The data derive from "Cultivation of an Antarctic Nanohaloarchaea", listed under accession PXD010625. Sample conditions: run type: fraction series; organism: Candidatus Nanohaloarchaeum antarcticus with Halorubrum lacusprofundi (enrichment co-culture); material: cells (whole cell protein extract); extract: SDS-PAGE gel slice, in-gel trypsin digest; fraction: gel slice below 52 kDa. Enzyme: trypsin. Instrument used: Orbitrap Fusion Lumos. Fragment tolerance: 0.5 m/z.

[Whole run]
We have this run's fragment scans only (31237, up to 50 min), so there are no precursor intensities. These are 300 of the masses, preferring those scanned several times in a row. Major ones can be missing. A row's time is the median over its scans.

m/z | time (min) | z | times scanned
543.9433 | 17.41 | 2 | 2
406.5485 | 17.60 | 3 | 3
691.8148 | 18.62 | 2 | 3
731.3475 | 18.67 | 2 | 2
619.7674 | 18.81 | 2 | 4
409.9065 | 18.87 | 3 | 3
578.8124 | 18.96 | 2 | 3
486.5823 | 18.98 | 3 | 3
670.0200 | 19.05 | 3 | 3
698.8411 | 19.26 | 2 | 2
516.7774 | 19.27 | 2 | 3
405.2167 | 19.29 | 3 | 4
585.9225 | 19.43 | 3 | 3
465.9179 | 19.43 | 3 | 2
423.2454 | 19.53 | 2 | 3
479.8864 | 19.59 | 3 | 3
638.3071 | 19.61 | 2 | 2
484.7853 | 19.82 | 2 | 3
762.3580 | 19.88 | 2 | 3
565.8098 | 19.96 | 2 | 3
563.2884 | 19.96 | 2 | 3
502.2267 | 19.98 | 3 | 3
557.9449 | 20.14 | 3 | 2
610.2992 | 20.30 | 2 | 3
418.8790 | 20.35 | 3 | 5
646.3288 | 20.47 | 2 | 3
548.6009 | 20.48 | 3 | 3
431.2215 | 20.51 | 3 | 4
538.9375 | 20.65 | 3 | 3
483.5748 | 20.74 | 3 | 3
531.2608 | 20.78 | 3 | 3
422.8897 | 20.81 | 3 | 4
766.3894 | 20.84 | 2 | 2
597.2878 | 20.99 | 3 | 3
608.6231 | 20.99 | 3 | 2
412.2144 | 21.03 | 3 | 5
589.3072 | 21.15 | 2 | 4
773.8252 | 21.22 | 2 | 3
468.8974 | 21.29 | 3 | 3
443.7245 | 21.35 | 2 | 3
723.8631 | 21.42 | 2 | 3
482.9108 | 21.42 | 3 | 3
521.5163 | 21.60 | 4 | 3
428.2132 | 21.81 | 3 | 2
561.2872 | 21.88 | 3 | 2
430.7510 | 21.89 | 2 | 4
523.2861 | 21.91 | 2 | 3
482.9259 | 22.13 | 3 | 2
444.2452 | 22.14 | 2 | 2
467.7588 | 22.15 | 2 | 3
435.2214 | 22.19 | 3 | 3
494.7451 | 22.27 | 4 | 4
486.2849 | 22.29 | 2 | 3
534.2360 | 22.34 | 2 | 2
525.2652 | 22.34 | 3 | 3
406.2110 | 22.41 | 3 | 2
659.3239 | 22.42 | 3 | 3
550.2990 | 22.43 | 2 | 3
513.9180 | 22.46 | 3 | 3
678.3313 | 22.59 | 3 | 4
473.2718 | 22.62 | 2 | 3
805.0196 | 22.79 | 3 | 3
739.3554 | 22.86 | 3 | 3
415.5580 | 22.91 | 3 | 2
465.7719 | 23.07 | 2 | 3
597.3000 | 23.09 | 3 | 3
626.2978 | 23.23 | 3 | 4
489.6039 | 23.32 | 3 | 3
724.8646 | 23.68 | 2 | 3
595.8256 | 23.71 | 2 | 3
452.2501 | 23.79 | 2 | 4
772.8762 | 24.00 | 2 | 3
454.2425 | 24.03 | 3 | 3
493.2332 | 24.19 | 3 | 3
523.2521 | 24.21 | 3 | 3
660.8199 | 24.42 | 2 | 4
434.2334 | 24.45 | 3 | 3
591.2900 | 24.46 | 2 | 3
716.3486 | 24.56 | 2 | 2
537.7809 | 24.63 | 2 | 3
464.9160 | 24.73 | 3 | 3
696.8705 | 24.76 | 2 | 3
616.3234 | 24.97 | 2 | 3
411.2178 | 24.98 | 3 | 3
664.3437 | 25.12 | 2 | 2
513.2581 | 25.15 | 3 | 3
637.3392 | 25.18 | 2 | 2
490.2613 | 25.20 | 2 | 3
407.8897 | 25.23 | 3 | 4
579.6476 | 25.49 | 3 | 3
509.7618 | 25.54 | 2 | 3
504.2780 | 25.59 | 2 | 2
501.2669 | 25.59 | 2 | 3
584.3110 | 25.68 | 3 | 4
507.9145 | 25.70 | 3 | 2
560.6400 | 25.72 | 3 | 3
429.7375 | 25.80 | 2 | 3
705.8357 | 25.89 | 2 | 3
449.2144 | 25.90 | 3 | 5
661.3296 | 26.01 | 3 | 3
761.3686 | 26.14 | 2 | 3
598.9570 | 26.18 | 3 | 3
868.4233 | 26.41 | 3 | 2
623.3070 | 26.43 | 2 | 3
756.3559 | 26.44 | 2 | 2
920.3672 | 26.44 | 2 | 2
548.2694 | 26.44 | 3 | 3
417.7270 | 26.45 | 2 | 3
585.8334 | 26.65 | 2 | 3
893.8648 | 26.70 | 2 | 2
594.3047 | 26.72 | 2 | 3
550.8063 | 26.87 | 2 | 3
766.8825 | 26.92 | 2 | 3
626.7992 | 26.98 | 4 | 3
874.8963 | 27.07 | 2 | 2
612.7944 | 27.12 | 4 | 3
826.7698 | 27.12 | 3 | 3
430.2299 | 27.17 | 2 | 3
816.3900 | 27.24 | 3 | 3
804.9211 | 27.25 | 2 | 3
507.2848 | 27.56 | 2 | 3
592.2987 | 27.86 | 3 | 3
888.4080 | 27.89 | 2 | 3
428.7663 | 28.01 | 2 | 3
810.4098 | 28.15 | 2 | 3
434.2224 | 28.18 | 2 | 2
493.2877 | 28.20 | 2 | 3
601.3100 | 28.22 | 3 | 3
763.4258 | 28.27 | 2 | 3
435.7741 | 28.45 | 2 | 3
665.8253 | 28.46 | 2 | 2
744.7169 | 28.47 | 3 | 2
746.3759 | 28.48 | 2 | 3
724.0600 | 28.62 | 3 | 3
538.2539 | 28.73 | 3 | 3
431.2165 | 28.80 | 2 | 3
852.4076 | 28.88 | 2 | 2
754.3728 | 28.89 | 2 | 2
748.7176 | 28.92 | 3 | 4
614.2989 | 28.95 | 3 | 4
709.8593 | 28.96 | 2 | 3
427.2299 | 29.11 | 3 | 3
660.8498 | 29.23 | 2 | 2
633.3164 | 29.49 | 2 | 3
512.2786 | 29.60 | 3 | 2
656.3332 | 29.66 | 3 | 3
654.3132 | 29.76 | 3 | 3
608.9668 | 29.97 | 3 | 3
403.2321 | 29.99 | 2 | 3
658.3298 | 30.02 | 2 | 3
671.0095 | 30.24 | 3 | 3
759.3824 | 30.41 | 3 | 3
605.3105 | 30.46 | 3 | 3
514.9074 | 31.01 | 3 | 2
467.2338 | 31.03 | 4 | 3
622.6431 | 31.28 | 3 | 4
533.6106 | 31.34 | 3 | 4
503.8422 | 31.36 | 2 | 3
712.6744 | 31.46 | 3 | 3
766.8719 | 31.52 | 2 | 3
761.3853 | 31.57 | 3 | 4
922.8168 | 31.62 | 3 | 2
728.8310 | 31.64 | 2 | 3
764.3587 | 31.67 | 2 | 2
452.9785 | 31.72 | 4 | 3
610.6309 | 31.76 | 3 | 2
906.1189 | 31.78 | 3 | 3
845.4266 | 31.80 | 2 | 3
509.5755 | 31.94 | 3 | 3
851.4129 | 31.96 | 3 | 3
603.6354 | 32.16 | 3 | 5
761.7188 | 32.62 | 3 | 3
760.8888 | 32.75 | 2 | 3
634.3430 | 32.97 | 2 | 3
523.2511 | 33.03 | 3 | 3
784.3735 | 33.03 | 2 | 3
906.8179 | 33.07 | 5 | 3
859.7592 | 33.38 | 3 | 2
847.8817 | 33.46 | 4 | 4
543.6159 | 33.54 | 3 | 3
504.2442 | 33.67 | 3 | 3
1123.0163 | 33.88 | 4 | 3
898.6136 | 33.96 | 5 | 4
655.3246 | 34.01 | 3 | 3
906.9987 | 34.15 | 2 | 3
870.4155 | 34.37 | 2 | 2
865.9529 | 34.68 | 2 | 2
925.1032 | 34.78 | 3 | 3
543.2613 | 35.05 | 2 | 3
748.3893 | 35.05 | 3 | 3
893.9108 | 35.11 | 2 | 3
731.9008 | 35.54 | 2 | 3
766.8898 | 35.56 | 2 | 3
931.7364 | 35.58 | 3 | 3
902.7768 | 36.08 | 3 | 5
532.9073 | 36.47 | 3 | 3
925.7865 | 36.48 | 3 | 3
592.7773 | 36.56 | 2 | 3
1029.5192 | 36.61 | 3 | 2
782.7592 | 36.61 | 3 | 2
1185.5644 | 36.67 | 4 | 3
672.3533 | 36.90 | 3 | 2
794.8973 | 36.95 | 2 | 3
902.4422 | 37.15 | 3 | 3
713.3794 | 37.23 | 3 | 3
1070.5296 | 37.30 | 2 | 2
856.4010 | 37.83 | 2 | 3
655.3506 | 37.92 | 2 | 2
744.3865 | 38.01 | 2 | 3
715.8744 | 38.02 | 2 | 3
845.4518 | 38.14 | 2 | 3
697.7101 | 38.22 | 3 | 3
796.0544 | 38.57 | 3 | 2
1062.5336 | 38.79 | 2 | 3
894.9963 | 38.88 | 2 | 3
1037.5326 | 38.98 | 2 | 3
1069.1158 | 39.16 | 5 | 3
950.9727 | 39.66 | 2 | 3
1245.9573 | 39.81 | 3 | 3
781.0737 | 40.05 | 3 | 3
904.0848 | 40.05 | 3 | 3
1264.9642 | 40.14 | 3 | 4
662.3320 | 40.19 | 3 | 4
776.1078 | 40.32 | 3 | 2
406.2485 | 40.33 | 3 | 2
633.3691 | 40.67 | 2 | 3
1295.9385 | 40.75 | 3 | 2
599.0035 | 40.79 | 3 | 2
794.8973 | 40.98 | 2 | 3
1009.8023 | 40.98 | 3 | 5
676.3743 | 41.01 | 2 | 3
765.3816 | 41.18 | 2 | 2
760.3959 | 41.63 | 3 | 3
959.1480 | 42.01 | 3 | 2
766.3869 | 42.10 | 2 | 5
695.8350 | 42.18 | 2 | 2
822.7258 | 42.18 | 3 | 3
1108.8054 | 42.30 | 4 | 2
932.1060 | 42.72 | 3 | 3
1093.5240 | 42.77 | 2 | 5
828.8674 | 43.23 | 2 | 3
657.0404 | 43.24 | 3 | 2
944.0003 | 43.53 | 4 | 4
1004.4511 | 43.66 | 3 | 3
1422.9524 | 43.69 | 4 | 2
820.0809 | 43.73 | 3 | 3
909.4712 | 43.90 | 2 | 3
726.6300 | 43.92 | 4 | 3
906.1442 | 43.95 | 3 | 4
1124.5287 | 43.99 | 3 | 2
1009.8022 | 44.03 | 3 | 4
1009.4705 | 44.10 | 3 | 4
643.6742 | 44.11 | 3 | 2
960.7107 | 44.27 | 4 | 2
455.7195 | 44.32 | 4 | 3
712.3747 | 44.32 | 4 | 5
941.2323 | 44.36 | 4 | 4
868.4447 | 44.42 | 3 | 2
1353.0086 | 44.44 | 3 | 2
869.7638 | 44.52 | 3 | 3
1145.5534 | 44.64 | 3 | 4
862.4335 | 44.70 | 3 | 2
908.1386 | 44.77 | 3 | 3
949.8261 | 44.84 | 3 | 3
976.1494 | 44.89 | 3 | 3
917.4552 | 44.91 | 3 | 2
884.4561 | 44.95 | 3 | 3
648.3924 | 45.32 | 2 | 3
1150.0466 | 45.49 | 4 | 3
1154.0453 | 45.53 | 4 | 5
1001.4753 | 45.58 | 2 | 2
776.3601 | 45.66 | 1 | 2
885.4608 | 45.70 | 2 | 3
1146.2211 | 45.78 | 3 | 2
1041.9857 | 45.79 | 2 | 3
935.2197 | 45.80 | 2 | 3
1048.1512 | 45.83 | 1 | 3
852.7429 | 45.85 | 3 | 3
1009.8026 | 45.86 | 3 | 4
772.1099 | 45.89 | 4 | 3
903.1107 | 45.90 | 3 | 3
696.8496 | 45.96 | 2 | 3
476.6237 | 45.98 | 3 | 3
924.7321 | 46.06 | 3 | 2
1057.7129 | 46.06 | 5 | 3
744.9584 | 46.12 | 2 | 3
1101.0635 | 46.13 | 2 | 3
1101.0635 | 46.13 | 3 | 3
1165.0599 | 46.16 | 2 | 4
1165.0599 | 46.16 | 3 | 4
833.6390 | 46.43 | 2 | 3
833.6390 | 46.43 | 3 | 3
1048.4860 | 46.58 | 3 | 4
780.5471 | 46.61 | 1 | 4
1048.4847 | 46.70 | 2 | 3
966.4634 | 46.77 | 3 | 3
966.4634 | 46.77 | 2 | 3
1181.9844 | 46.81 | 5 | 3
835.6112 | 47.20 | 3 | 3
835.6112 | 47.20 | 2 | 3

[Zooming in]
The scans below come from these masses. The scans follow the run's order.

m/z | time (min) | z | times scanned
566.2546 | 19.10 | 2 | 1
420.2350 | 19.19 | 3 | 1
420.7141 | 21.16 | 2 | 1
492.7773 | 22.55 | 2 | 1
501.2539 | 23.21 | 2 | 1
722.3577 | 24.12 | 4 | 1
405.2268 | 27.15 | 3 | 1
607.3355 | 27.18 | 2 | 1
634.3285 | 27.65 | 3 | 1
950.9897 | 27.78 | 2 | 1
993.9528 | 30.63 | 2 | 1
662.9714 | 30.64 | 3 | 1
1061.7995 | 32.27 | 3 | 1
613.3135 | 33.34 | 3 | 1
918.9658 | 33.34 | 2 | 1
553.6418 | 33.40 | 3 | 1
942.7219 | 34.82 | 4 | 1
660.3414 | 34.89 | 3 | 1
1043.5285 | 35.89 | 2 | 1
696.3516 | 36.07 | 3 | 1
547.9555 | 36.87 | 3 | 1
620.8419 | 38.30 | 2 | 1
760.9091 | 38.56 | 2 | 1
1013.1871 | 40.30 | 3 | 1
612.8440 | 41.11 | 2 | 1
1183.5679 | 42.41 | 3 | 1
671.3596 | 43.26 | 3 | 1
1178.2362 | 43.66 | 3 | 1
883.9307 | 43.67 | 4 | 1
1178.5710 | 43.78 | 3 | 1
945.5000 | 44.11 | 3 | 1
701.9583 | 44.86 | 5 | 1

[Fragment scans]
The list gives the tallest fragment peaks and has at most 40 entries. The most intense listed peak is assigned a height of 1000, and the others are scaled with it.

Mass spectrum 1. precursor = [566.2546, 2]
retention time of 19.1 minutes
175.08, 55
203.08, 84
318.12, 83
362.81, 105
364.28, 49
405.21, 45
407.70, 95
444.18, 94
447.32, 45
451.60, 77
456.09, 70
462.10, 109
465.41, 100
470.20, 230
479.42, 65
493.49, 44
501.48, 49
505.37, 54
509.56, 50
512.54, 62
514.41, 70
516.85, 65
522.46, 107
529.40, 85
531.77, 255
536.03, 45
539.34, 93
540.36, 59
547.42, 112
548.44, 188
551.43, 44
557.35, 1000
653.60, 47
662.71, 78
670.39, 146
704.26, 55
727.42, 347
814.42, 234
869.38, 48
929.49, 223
Fragment annotation: 203.08 [b2], 318.12 [b3], 364.28 [y7++], 405.21 [b4], 407.70 [y8++], 444.18 [b5-H2O], 462.10 [b5], 465.41 [y9++], 470.20 [y4], 539.34 [y5-H2O], 670.39 [y6], 727.42 [y7], 814.42 [y8], 929.49 [y9]
Putative peptide: SDDSGISGHTR (0.99)

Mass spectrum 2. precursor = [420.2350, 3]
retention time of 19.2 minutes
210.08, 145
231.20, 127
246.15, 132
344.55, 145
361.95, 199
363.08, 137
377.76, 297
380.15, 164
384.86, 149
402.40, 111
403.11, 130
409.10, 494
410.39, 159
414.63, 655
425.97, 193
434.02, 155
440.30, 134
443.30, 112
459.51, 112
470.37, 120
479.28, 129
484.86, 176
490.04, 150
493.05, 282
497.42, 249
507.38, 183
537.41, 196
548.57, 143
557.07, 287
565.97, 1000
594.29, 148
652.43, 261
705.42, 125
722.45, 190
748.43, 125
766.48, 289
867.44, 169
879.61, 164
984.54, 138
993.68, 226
Fragment annotation: 246.15 [y2], 361.95 [b6++], 377.76 [y9+++], 380.15 [b3], 409.10 [y3], 414.63 [parent-H2O+++], 425.97 [b7++], 440.30 [y7++], 497.42 [y8++], 507.38 [b8++], 537.41 [y4], 557.07 [b9++ or y9-H2O++], 565.97 [y9++], 652.43 [y5], 722.45 [b6], 766.48 [y6], 879.61 [y7], 993.68 [y8]
Putative peptide: KHNINDKYVK (0.99)

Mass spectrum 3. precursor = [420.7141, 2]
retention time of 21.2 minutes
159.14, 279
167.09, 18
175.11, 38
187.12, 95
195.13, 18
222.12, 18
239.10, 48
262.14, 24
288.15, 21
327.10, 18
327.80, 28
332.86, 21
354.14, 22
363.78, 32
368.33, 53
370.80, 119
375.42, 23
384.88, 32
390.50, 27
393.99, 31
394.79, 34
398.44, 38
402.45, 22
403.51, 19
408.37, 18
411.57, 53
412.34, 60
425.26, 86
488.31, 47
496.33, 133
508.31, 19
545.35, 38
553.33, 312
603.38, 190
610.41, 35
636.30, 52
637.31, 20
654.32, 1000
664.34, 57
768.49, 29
Fragment annotation: 159.14 [a2], 175.11 [y1], 187.12 [b2], 262.14 [y2], 288.15 [b3], 327.80 [y6++], 425.26 [y3], 496.33 [y4], 553.33 [y5], 636.30 [y6-H2O], 654.32 [y6]
Putative peptide: SVTGAYSR (0.95)

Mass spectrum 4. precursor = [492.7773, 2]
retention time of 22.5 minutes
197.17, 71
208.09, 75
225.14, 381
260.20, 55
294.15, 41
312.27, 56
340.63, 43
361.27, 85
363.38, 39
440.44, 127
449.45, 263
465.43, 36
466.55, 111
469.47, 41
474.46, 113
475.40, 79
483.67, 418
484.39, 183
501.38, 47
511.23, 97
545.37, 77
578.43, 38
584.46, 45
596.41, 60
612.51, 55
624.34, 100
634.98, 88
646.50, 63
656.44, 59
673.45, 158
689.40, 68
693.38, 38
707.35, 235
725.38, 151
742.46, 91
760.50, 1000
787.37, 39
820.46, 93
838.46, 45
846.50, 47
Fragment annotation: 197.17 [a2], 208.09 [b2-NH3], 225.14 [b2], 260.20 [y2], 294.15 [b3-H2O], 312.27 [b3], 361.27 [y3], 440.44 [y8-H2O++], 449.45 [y8++], 474.46 [y4], 483.67 [parent-H2O++], 511.23 [b5], 545.37 [y5], 596.41 [a6], 624.34 [b6], 656.44 [y6-NH3], 673.45 [y6], 707.35 [b7-H2O], 725.38 [b7], 742.46 [y7-H2O], 760.50 [y7], 820.46 [b8-H2O], 838.46 [b8]
Putative peptide: SHSQALTIK (0.99)

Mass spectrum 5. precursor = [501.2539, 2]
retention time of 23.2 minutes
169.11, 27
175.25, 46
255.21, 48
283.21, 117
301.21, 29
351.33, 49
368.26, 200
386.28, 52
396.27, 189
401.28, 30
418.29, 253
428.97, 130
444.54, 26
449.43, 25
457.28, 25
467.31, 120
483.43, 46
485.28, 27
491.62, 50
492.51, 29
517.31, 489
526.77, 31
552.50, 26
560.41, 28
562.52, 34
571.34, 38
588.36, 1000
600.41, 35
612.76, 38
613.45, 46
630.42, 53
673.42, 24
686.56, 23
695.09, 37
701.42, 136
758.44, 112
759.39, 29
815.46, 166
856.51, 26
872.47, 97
Fragment annotation: 169.11 [b2-H2O], 175.25 [y1], 283.21 [b4-H2O], 301.21 [b4], 351.33 [y6++], 386.28 [a5], 396.27 [b5-H2O], 401.28 [y3-NH3], 418.29 [y3], 457.28 [a6], 467.31 [b6-H2O], 485.28 [b6], 517.31 [y4], 571.34 [y5-NH3], 588.36 [y5], 701.42 [y6], 758.44 [y7], 759.39 [y7 M+1], 815.46 [y8], 872.47 [y9]
Putative peptide: EGGGLAVNER (0.99)

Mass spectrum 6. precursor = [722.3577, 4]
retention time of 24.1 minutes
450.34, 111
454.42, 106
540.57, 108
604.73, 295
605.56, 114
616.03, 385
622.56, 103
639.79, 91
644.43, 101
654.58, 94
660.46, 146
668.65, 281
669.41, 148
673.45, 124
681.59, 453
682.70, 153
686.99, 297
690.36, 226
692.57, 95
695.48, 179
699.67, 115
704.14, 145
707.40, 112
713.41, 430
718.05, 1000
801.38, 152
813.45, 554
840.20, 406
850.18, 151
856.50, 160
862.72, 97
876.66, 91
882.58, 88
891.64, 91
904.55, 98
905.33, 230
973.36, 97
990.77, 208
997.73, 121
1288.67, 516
Fragment annotation: none
Putative peptide: unidentified

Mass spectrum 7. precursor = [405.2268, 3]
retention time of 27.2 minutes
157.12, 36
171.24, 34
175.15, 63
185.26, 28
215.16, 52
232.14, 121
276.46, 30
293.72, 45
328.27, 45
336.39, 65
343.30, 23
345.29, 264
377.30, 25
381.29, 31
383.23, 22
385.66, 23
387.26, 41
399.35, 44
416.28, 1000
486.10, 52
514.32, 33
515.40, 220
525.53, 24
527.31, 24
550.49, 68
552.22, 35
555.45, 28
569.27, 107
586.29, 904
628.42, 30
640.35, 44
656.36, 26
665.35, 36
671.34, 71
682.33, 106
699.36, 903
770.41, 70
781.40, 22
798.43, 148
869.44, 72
Fragment annotation: 157.12 [y1-H2O], 175.15 [y1], 215.16 [y2-NH3], 232.14 [y2], 293.72 [b5++], 328.27 [y3-NH3], 345.29 [y3], 383.23 [b3-NH3], 416.28 [y4], 515.40 [y5], 550.49 [y10++], 569.27 [b5-NH3], 586.29 [b5], 628.42 [y6], 682.33 [b6-NH3], 699.36 [b6], 781.40 [b7-NH3], 798.43 [b7], 869.44 [b8]
Putative peptide: NERADLVALGR (0.99)

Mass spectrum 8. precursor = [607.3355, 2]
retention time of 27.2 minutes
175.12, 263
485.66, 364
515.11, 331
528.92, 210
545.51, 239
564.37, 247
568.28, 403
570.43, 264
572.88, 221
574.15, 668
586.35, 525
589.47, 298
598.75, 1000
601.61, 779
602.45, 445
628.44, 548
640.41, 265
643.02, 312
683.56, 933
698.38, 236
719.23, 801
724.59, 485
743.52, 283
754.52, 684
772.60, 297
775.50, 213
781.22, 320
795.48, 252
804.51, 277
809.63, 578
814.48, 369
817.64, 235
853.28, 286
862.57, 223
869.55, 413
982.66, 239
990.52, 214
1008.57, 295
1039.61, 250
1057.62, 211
The same neutral mass as scan 7, at another charge and at about the same time. The peaks in common include that scan's b5, b8, y1 and y6.
Fragment annotation: 175.12 [y1], 568.28 [b5-H2O], 586.35 [b5], 598.75 [parent-H2O++], 628.44 [y6], 743.52 [y7], 814.48 [y8], 869.55 [b8], 982.66 [b9], 1039.61 [b10]
Putative peptide: NERADLVALGR (0.99)

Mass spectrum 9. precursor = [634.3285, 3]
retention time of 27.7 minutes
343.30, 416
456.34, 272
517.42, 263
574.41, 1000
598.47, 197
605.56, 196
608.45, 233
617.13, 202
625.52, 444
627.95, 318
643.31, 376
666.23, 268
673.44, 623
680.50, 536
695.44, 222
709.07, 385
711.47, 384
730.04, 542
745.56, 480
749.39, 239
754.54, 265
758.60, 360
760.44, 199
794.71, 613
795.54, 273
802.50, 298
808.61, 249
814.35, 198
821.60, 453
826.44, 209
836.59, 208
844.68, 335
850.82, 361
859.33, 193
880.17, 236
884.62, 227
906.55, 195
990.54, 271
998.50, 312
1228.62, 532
Fragment annotation: 517.42 [y5], 574.41 [y6], 598.47 [b6], 673.44 [y7], 711.47 [b7], 745.56 [y15++], 802.50 [y8], 826.44 [b8], 859.33 [y17++], 906.55 [y18-H2O++], 998.50 [b10], 1228.62 [b12]
Putative peptide: AIARGEIDGDTEVGGLATR (0.99)

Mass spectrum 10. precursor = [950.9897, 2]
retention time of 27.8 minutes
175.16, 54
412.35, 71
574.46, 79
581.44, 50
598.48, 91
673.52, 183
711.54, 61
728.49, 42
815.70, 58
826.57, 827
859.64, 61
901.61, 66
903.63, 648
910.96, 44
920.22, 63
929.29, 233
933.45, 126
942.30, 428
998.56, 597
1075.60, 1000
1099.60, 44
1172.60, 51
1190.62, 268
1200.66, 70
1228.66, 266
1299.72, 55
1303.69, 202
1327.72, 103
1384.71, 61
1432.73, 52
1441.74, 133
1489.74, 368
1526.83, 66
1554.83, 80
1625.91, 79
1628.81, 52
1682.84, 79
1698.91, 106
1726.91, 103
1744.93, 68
Same neutral mass as scan 9, in a different charge state and at about the same time. The peaks in common include scan 9's b6, b7, b8, b10, b12, y6 and y7.
Fragment annotation: 175.16 [y1], 412.35 [b4], 574.46 [y6], 581.44 [b6-NH3], 598.48 [b6], 673.52 [y7], 711.54 [b7], 826.57 [b8], 903.63 [y9], 942.30 [parent-H2O++], 998.56 [b10], 1075.60 [y11], 1099.60 [b11], 1172.60 [y12-H2O], 1190.62 [y12], 1200.66 [a12], 1228.66 [b12], 1299.72 [a13], 1303.69 [y13], 1327.72 [b13], 1384.71 [b14], 1432.73 [y14], 1441.74 [b15], 1489.74 [y15], 1526.83 [a16], 1554.83 [b16], 1625.91 [b17], 1628.81 [y16-NH3], 1698.91 [y17-H2O or a18], 1726.91 [b18]
Putative peptide: AIARGEIDGDTEVGGLATR (0.99)

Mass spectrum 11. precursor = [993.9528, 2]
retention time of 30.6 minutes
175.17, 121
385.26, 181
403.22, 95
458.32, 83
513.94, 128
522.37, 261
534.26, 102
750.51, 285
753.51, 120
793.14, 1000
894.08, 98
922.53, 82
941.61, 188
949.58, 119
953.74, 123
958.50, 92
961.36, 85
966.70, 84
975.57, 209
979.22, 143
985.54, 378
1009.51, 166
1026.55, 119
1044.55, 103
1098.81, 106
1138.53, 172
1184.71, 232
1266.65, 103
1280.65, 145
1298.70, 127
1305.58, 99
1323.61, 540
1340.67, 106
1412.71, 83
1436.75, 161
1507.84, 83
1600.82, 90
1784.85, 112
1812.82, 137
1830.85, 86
Fragment annotation: 175.17 [y1], 385.26 [b4-H2O], 403.22 [b4], 513.94 [y8++], 534.26 [b5], 753.51 [y5], 793.14 [y13++], 894.08 [y15++], 922.53 [y7-NH3], 941.61 [y16-H2O++], 961.36 [b9], 1009.51 [y8-NH3], 1026.55 [y8], 1138.53 [y9-NH3], 1266.65 [y10-NH3], 1323.61 [y11-NH3], 1340.67 [y11], 1436.75 [y12-NH3], 1784.85 [a16], 1812.82 [b16]
Putative peptide: SLSDMIGQESGERYQMR (0.90)

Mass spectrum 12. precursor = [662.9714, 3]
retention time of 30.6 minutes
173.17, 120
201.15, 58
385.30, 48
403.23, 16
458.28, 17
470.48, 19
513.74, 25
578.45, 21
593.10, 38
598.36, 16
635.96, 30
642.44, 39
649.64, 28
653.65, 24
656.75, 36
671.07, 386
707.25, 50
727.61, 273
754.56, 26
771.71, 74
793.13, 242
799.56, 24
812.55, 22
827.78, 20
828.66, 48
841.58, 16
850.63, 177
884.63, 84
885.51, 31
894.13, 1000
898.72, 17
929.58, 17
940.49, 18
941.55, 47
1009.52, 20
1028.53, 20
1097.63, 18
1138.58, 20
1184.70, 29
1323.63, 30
Same neutral mass as scan 11, in a different charge state and at about the same time. The peaks in common include scan 11's b4, y8++, y13++ and y15++.
Fragment annotation: 173.17 [a2], 201.15 [b2], 385.30 [b4-H2O], 403.23 [b4], 513.74 [y8++], 578.45 [y9++], 642.44 [y10++], 671.07 [y11++], 727.61 [y12++], 793.13 [y13++], 850.63 [y14++], 894.13 [y15++], 941.55 [y16-H2O++], 1009.52 [y8-NH3], 1138.58 [y9-NH3], 1323.63 [y11-NH3]
Putative peptide: SLSDMIGQESGERYQMR (0.99)

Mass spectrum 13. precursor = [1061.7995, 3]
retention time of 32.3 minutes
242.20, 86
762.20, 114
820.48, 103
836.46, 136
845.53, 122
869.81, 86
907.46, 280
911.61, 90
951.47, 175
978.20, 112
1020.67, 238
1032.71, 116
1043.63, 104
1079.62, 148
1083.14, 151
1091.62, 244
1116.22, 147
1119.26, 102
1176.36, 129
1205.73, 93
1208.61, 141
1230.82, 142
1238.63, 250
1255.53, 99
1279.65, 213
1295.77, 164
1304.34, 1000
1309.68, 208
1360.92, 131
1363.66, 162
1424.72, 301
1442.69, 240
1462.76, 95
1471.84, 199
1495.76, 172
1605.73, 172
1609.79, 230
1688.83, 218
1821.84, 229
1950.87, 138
Fragment annotation: 242.20 [b2], 836.46 [y6], 869.81 [y21+++], 911.61 [y14++], 951.47 [y7], 1032.71 [y16++], 1079.62 [y8], 1083.14 [y17++], 1208.61 [y9], 1255.53 [y20++], 1279.65 [y10], 1304.34 [y21++], 1424.72 [y11-H2O], 1442.69 [y11], 1462.76 [y24-H2O++], 1471.84 [y24++], 1605.73 [y12], 1821.84 [y14], 1950.87 [y15]
Putative peptide: LQGYDPC[+57.0215]NATLESEYYAEKDEEQFQR (0.99)

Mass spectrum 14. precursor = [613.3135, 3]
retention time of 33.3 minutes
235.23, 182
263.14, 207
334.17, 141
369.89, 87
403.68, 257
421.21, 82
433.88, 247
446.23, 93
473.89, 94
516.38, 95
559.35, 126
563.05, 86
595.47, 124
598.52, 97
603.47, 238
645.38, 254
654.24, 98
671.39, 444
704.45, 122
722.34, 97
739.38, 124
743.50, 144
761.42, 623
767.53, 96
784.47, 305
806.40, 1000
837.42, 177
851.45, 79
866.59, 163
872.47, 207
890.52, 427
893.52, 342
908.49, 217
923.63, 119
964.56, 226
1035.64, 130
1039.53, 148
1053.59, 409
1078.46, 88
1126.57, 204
Fragment annotation: 446.23 [y8++], 516.38 [y4], 603.47 [y5], 671.39 [b6], 704.45 [y6], 743.50 [y7-H2O], 761.42 [y7], 784.47 [b7], 872.47 [y8-H2O], 890.52 [y8], 1053.59 [y9]
Putative peptide: DAKLNEIYEGTSEVLR isolated at M+1 (0.90)

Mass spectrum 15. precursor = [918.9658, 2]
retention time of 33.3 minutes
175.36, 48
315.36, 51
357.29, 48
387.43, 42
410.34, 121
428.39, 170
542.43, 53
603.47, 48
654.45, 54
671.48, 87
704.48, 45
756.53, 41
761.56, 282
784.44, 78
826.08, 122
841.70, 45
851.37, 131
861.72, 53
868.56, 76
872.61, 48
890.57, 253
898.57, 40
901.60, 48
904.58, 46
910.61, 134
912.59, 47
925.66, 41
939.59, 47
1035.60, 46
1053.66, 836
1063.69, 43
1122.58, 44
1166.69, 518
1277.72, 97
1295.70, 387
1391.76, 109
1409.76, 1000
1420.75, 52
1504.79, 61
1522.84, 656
Fragment annotation: 175.36 [y1], 315.36 [b3], 387.43 [y3], 410.34 [b4-H2O], 428.39 [b4], 542.43 [b5], 603.47 [y5], 654.45 [b6-NH3], 671.48 [b6], 704.48 [y6], 756.53 [a7], 761.56 [y7], 784.44 [b7], 826.08 [y14++], 861.72 [y15++], 872.61 [y8-H2O], 890.57 [y8], 1035.60 [y9-H2O], 1053.66 [y9], 1166.69 [y10], 1277.72 [y11-H2O], 1295.70 [y11], 1391.76 [y12-H2O], 1409.76 [y12], 1504.79 [y13-H2O], 1522.84 [y13]
Putative peptide: DAKLNEIYEGTSEVLR (0.90)

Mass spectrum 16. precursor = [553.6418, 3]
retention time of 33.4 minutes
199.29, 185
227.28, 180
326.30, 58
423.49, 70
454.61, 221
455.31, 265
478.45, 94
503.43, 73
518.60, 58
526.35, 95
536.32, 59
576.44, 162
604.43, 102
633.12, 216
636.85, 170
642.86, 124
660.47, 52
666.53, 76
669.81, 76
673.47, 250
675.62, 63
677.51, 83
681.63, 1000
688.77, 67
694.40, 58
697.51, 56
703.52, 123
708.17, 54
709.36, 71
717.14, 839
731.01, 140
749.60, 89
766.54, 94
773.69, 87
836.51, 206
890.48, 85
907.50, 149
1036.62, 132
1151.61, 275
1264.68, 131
Fragment annotation: 199.29 [a2], 227.28 [b2], 454.61 [y8++ or y12+++], 478.45 [y13+++], 503.43 [y4], 576.44 [y10++], 633.12 [y11++], 673.47 [y6], 681.63 [y12++], 717.14 [y13++], 773.69 [y14++], 836.51 [y7], 890.48 [y8-NH3], 907.50 [y8], 1036.62 [y9], 1151.61 [y10], 1264.68 [y11]
Putative peptide: LLAPLDEAYGIEKAR (0.99)

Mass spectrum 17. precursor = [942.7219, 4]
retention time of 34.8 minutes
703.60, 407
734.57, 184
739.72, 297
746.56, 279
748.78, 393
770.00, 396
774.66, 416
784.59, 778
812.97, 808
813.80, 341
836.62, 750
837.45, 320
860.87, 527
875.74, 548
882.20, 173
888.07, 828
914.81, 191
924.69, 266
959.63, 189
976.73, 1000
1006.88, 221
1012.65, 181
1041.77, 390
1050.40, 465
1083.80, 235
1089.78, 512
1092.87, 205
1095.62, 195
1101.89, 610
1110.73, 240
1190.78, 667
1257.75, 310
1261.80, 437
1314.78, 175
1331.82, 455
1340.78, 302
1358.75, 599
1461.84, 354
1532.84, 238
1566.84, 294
Fragment annotation: 703.60 [y6], 739.72 [b12-H2O++], 748.78 [b12++], 770.00 [b20+++], 774.66 [y7], 812.97 [b21+++], 836.62 [b22+++], 875.74 [y8], 924.69 [b8], 976.73 [y9], 1006.88 [b17++], 1050.40 [b18++], 1089.78 [y10], 1092.87 [y21-H2O++ or b9-H2O], 1101.89 [y21++], 1110.73 [b9], 1190.78 [y11], 1257.75 [b10], 1261.80 [y12], 1314.78 [y13-H2O], 1358.75 [b11], 1461.84 [y14], 1532.84 [y15], 1566.84 [b13]
Putative peptide: EQVVRPTNWFTHAPQGYSHAEAATLTTAGLTAWR (0.99)

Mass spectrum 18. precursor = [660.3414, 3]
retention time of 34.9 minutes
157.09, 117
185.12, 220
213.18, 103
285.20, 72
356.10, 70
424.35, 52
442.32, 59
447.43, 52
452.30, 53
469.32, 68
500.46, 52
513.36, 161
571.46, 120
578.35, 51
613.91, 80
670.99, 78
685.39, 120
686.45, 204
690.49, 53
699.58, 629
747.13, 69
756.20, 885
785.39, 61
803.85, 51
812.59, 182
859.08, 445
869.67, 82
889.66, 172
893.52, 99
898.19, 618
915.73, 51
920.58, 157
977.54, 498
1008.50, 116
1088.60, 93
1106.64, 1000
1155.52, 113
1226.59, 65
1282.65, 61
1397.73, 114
Fragment annotation: 157.09 [y1-H2O or a2], 185.12 [b2], 356.10 [b4], 424.35 [y4-H2O], 442.32 [y4], 447.43 [y9++], 452.30 [b5-NH3], 469.32 [b5], 513.36 [y5], 578.35 [y11++], 613.91 [y12++], 670.99 [y13++], 685.39 [y7], 690.49 [y14-H2O++], 699.58 [y14++], 747.13 [y15-H2O++], 756.20 [y15++], 812.59 [y16++], 869.67 [y17++], 889.66 [y18-NH3++], 893.52 [y9], 898.19 [y18++], 1008.50 [y10], 1155.52 [y11], 1226.59 [y12], 1397.73 [y14]
Putative peptide: AIGNLLGNAFDHAGDAPAVR (0.99)

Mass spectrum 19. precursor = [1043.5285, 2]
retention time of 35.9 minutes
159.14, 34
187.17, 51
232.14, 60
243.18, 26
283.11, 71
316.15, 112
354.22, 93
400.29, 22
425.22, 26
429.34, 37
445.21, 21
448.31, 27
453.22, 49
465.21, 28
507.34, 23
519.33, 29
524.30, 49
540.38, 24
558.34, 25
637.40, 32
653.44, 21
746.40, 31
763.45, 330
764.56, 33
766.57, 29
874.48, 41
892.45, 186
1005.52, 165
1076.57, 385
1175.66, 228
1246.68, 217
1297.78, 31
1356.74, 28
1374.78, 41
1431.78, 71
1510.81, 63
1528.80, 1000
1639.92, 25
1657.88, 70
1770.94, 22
Fragment annotation: 159.14 [a2], 187.17 [b2], 232.14 [y2], 316.15 [b3], 429.34 [b4], 448.31 [y4], 519.33 [y5], 540.38 [b5-H2O], 558.34 [b5], 637.40 [b6-H2O], 746.40 [y7-NH3], 763.45 [y7], 764.56 [y7 M+1], 874.48 [y8-H2O], 892.45 [y8], 1005.52 [y9], 1076.57 [y10], 1175.66 [y11], 1246.68 [y12], 1356.74 [y13-H2O], 1374.78 [y13], 1431.78 [y14], 1510.81 [y15-H2O], 1528.80 [y15], 1639.92 [y16-H2O], 1657.88 [y16], 1770.94 [y17]
Putative peptide: SVELEPGQAVAIEPFATDGR (0.99)

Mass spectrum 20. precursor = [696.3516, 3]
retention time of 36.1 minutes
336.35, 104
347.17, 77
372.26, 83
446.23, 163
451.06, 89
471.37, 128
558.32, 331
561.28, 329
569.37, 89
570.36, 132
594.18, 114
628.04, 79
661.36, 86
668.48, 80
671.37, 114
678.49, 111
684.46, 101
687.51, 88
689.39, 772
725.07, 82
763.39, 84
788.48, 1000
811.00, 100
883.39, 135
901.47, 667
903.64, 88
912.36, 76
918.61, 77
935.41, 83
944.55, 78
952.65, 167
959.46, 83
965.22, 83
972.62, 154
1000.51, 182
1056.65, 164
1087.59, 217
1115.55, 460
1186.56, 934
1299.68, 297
Fragment annotation: 347.17 [y3], 372.26 [b3], 446.23 [y4], 471.37 [b4], 558.32 [b10++], 561.28 [y5], 570.36 [b5], 594.18 [y11++ or b11++], 671.37 [y6-H2O or a6], 689.39 [y6], 788.48 [y7], 883.39 [b8-H2O], 901.47 [b8 or y8], 972.62 [y9], 1000.51 [b9], 1087.59 [y10], 1115.55 [b10], 1186.56 [b11], 1299.68 [b12]
Putative peptide: YAHVVESDVDAIVQDVATR (0.99)

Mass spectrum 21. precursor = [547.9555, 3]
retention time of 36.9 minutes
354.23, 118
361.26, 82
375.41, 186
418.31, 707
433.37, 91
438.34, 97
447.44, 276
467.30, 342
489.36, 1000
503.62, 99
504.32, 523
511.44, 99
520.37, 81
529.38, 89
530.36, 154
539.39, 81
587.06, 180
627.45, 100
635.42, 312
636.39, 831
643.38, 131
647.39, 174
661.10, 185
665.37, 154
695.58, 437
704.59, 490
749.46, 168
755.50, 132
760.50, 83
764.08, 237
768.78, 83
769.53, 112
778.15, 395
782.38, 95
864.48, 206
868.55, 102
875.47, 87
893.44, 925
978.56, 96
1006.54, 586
Fragment annotation: 354.23 [b3], 361.26 [y3], 375.41 [y7++], 418.31 [y4], 438.34 [b8-H2O++], 447.44 [b8++], 467.30 [b4], 489.36 [y5], 636.39 [y6], 647.39 [b6-H2O], 665.37 [b6], 749.46 [y7], 778.15 [y14++], 864.48 [y8], 875.47 [b8-H2O], 893.44 [b8], 1006.54 [b9]
Putative peptide: SEHLPTLDLFAGVSR (0.99)

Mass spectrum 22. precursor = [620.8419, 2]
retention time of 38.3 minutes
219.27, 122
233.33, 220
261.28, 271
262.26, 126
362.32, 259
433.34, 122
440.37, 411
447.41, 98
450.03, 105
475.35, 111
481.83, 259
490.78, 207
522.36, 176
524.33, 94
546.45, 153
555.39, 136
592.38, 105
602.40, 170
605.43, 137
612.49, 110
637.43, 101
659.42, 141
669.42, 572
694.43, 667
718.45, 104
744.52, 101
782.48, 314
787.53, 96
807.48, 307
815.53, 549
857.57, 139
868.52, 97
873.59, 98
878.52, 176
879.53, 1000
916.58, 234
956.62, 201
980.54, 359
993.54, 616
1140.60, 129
Fragment annotation: 233.33 [a2], 261.28 [b2], 262.26 [y2], 362.32 [b3], 440.37 [y7++], 490.78 [y8++], 522.36 [y4], 555.39 [y9-H2O++ or b5-NH3], 669.42 [y5], 782.48 [y6], 879.53 [y7], 980.54 [y8]
Putative peptide: LFTPIFLM[+15.9949]SR (0.99)

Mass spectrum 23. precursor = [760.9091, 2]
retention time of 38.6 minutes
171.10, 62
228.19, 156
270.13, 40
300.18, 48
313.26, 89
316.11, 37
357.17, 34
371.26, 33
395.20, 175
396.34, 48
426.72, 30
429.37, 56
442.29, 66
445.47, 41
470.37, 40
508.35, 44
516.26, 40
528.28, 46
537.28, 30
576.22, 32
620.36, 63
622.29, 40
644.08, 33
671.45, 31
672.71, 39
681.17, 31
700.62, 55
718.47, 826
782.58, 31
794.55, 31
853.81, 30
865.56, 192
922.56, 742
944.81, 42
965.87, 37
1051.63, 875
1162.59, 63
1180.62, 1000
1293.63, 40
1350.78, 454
Fragment annotation: 171.10 [b2], 228.19 [b3], 313.26 [a4], 395.20 [y3], 396.34 [y3 M+1], 442.29 [a5], 470.37 [b5], 508.35 [y4], 718.47 [y6], 865.56 [y7], 922.56 [y8], 1051.63 [y9], 1162.59 [y10-H2O], 1180.62 [y10], 1293.63 [y11], 1350.78 [y12]
Putative peptide: AVGLEEGFPLIGYR (0.99)

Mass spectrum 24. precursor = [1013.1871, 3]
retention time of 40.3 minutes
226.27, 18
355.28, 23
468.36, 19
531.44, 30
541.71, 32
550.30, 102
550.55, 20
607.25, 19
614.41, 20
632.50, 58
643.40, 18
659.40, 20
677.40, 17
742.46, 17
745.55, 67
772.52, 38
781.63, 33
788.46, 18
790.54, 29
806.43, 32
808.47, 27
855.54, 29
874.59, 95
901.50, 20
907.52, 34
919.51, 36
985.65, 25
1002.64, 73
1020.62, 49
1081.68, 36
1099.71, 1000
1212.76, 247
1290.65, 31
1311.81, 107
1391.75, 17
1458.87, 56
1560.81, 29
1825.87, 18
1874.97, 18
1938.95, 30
Fragment annotation: 531.44 [y5], 550.30 [y10++], 632.50 [y6], 677.40 [b6], 745.55 [y7], 781.63 [b15-H2O++], 790.54 [b15++], 806.43 [b7], 874.59 [y8], 901.50 [b8-H2O], 919.51 [b8], 985.65 [y9-NH3], 1002.64 [y9], 1081.68 [y10-H2O], 1099.71 [y10], 1212.76 [y11], 1290.65 [b12], 1311.81 [y12], 1458.87 [y13], 1825.87 [b17], 1938.95 [b18]
Putative peptide: GM[+15.9949]ETLEEIGKGESTTFVLPQELTSLVGR (0.90)

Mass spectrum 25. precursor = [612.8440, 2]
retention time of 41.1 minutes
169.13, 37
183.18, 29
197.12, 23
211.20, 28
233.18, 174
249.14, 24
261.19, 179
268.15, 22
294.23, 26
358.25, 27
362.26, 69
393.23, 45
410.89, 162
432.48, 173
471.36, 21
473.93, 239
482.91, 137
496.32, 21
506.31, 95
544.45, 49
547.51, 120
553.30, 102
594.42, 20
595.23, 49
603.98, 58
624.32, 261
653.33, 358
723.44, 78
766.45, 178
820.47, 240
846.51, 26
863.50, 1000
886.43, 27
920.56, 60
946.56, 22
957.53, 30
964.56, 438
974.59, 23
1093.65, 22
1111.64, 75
Relative to scan 22, this peptide measures about 16.00 Da lighter. Shared peaks include scan 22's b2 and b3. Moved by the same mass, divided by the ion's charge: scan 22's y4 to 506.31, y5 to 653.33, y6 to 766.45, y7 to 863.50, y7++ to 432.48.
Fragment annotation: 233.18 [a2], 261.19 [b2], 362.26 [b3], 393.23 [y3], 432.48 [y7++], 473.93 [y8-H2O++], 482.91 [y8++], 506.31 [y4], 544.45 [a5], 547.51 [y9-H2O++], 603.98 [parent-H2O++], 653.33 [y5], 766.45 [y6], 846.51 [y7-NH3], 863.50 [y7], 946.56 [y8-H2O], 964.56 [y8], 1093.65 [y9-H2O], 1111.64 [y9]
Putative peptide: LFTPIFLMSR (0.99)

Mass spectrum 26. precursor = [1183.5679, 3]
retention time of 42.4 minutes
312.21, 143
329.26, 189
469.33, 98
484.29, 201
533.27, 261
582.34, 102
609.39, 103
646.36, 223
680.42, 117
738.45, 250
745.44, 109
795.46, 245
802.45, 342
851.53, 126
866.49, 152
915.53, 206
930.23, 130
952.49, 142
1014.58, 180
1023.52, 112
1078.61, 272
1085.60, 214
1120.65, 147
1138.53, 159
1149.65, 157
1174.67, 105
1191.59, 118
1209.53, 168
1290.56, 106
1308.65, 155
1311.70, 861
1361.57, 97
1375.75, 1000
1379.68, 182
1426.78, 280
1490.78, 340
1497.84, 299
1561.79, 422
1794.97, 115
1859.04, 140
Fragment annotation: 312.21 [y3-NH3 or b5++], 329.26 [y3], 533.27 [y5], 646.36 [y6], 745.44 [y7], 802.45 [y8], 915.53 [y9], 930.23 [y18++], 952.49 [b8], 1023.52 [b9], 1078.61 [y10], 1085.60 [y21++], 1138.53 [b10], 1149.65 [y11], 1191.59 [b23-H2O++ or b11-H2O], 1209.53 [b11], 1290.56 [b12-H2O], 1308.65 [b12], 1361.57 [b13-H2O], 1375.75 [y13], 1379.68 [b13], 1490.78 [y14], 1561.79 [y15], 1859.04 [y18]
Putative peptide: WADYSTLDADAVAPVDPTVADPEAYLGVLGM[+15.9949]PGR (0.99)

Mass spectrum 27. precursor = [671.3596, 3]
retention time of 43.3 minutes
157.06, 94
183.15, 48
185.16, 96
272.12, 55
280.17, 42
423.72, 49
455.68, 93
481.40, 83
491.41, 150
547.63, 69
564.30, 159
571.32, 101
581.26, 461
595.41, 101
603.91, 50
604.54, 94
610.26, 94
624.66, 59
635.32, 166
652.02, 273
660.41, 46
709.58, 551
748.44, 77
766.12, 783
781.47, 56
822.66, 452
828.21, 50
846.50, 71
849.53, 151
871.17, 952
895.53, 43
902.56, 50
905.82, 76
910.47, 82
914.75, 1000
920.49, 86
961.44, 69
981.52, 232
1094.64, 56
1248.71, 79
Fragment annotation: 157.06 [a2 or y1-H2O], 185.16 [b2], 272.12 [b3], 423.72 [y7++], 481.40 [y8++], 581.26 [y15+++], 595.41 [b6 or y10++], 610.26 [y16+++ or b12-H2O++], 652.02 [y11++], 660.41 [y5], 709.58 [y12++], 766.12 [y13++], 822.66 [y14++], 846.50 [y7], 871.17 [y15++], 910.47 [b17-H2O++], 914.75 [y16++], 961.44 [y8]
Putative peptide: ALSPLLDLLDDADESLRR (0.99)

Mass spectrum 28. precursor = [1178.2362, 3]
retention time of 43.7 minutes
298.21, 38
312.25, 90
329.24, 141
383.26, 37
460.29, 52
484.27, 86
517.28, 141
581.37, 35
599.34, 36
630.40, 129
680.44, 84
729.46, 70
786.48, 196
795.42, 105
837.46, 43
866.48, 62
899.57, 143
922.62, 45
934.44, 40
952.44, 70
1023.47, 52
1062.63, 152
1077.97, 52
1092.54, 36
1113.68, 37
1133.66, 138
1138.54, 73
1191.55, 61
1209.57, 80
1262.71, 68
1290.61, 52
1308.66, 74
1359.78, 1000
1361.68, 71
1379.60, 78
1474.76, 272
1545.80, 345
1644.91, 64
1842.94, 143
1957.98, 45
Compared with scan 26, this peptide measures about 16.00 Da lighter. The peaks in common include that scan's b8, b9, b10, b11, b12, b13 and y3. Shifted by that mass: that scan's y5 to 517.28, y6 to 630.40, y7 to 729.46, y8 to 786.48, y9 to 899.57.
Fragment annotation: 312.25 [y3-NH3 or b5++], 329.24 [y3], 460.29 [y4], 517.28 [y5], 630.40 [y6], 680.44 [y13++], 729.46 [y7], 786.48 [y8], 837.46 [b7], 899.57 [y9], 934.44 [b8-H2O], 952.44 [b8], 1023.47 [b9], 1062.63 [y10], 1133.66 [y11], 1138.54 [b10], 1209.57 [b11], 1262.71 [y12], 1290.61 [b12-H2O], 1308.66 [b12], 1359.78 [y13], 1361.68 [b13-H2O], 1379.60 [b13], 1474.76 [y14], 1545.80 [y15], 1644.91 [y16], 1842.94 [y18], 1957.98 [y19]
Putative peptide: WADYSTLDADAVAPVDPTVADPEAYLGVLGMPGR (0.99)

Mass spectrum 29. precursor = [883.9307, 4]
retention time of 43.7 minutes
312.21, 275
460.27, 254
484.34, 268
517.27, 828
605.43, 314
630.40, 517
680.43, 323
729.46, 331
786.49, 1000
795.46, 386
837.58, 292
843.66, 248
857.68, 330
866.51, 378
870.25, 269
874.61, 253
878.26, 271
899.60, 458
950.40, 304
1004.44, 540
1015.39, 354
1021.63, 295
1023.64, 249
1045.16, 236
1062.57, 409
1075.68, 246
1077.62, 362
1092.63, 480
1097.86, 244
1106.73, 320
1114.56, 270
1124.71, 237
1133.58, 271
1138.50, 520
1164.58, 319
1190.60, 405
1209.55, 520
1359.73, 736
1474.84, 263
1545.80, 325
The same neutral mass as scan 28, at another charge and at about the same time. The peaks in common include that scan's y8, y9, y10, y11, y13, y13++, y14 and y15.
Fragment annotation: 312.21 [y3-NH3 or b5++], 460.27 [y4], 517.27 [y5], 630.40 [y6], 680.43 [y13++], 729.46 [y7], 786.49 [y8], 899.60 [y9], 1023.64 [b9], 1062.57 [y10], 1077.62 [y21++], 1133.58 [y11], 1138.50 [b10], 1209.55 [b11], 1359.73 [y13], 1474.84 [y14], 1545.80 [y15]
Putative peptide: WADYSTLDADAVAPVDPTVADPEAYLGVLGMPGR (0.90)

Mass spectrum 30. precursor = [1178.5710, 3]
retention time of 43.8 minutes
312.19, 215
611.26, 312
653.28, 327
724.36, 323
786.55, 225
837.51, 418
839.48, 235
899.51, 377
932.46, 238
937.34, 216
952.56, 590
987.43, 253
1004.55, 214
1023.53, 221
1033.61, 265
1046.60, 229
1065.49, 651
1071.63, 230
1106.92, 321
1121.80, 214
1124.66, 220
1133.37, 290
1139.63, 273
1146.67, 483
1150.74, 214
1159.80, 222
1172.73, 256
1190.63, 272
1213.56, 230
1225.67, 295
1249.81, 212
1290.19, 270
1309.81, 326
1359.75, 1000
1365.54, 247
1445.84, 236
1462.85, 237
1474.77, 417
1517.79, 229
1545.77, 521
Fragment annotation: 312.19 [y3-NH3 or b5++], 724.36 [b6], 786.55 [y8], 837.51 [b7], 899.51 [y9], 952.56 [b8], 1023.53 [b9], 1359.75 [y13], 1474.77 [y14], 1545.77 [y15]
Putative peptide: WADYSTLDADAVAPVDPTVADPEAYLGVLGMPGR isolated at M+1 (0.90)

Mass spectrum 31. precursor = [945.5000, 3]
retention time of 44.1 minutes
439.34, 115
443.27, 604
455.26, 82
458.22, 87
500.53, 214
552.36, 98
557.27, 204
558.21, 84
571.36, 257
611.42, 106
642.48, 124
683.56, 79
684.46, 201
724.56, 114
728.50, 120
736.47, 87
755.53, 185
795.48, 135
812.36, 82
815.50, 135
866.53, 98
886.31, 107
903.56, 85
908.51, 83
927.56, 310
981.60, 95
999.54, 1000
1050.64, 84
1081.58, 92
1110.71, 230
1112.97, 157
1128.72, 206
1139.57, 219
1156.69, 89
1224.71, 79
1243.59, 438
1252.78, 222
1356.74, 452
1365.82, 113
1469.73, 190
Fragment annotation: 443.27 [y5], 500.53 [y11++ or b5], 571.36 [b6], 683.56 [b14++], 684.46 [b7], 728.50 [y8], 755.53 [b8], 815.50 [y9], 927.56 [b10], 981.60 [y11-H2O], 999.54 [y11], 1128.72 [y12], 1139.57 [b12], 1243.59 [y13], 1252.78 [b13], 1356.74 [y14], 1365.82 [b14], 1469.73 [y15]
Putative peptide: LALAMALAGDPDLLILDEPSSGLDPAGAK (0.99)

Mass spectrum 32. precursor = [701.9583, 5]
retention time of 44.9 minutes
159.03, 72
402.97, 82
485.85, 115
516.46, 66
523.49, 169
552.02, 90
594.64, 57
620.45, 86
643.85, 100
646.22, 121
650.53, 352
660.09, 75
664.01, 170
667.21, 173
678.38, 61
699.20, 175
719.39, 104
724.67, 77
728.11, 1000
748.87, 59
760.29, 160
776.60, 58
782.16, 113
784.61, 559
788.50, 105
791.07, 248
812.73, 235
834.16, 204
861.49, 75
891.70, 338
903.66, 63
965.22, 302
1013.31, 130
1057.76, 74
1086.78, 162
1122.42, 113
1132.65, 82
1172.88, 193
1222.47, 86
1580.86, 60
Fragment annotation: 516.46 [y9++], 552.02 [y10++], 594.64 [y17+++], 620.45 [y11++], 643.85 [y18+++], 664.01 [y12++], 724.67 [y20+++], 728.11 [y14++], 782.16 [y22+++], 784.61 [y15++], 834.16 [y16++], 891.70 [y17++], 965.22 [y18++], 1086.78 [y20++], 1122.42 [y21++], 1172.88 [y22++], 1222.47 [y23++ or y11-NH3]
Putative peptide: TGTPIDEIVHVTAGWFDVLGASHAGMQAVRVDR (0.99)

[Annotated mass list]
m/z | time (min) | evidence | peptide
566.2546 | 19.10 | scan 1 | SDDSGISGHTR
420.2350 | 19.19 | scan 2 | KHNINDKYVK
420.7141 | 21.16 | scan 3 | SVTGAYSR
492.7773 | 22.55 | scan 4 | SHSQALTIK
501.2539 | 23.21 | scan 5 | EGGGLAVNER
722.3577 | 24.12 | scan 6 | not assigned
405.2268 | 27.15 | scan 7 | NERADLVALGR
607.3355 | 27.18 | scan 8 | NERADLVALGR
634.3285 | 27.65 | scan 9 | AIARGEIDGDTEVGGLATR
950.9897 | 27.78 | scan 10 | AIARGEIDGDTEVGGLATR
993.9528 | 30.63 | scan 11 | SLSDMIGQESGERYQMR
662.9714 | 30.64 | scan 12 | SLSDMIGQESGERYQMR
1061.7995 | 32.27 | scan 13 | LQGYDPC[+57.0215]NATLESEYYAEKDEEQFQR
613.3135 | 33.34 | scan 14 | DAKLNEIYEGTSEVLR isolated at M+1
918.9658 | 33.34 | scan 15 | DAKLNEIYEGTSEVLR
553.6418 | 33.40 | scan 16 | LLAPLDEAYGIEKAR
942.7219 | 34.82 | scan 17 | EQVVRPTNWFTHAPQGYSHAEAATLTTAGLTAWR
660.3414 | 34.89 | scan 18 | AIGNLLGNAFDHAGDAPAVR
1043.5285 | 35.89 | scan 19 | SVELEPGQAVAIEPFATDGR
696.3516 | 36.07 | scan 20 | YAHVVESDVDAIVQDVATR
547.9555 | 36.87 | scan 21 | SEHLPTLDLFAGVSR
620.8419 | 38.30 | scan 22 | LFTPIFLM[+15.9949]SR
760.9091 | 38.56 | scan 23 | AVGLEEGFPLIGYR
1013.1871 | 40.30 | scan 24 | GM[+15.9949]ETLEEIGKGESTTFVLPQELTSLVGR
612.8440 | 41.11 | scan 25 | LFTPIFLMSR
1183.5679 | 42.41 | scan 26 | WADYSTLDADAVAPVDPTVADPEAYLGVLGM[+15.9949]PGR
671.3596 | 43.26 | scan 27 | ALSPLLDLLDDADESLRR
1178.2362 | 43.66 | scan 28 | WADYSTLDADAVAPVDPTVADPEAYLGVLGMPGR
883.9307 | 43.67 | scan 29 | WADYSTLDADAVAPVDPTVADPEAYLGVLGMPGR
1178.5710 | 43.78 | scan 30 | WADYSTLDADAVAPVDPTVADPEAYLGVLGMPGR isolated at M+1
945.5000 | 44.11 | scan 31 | LALAMALAGDPDLLILDEPSSGLDPAGAK
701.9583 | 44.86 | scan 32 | TGTPIDEIVHVTAGWFDVLGASHAGMQAVRVDR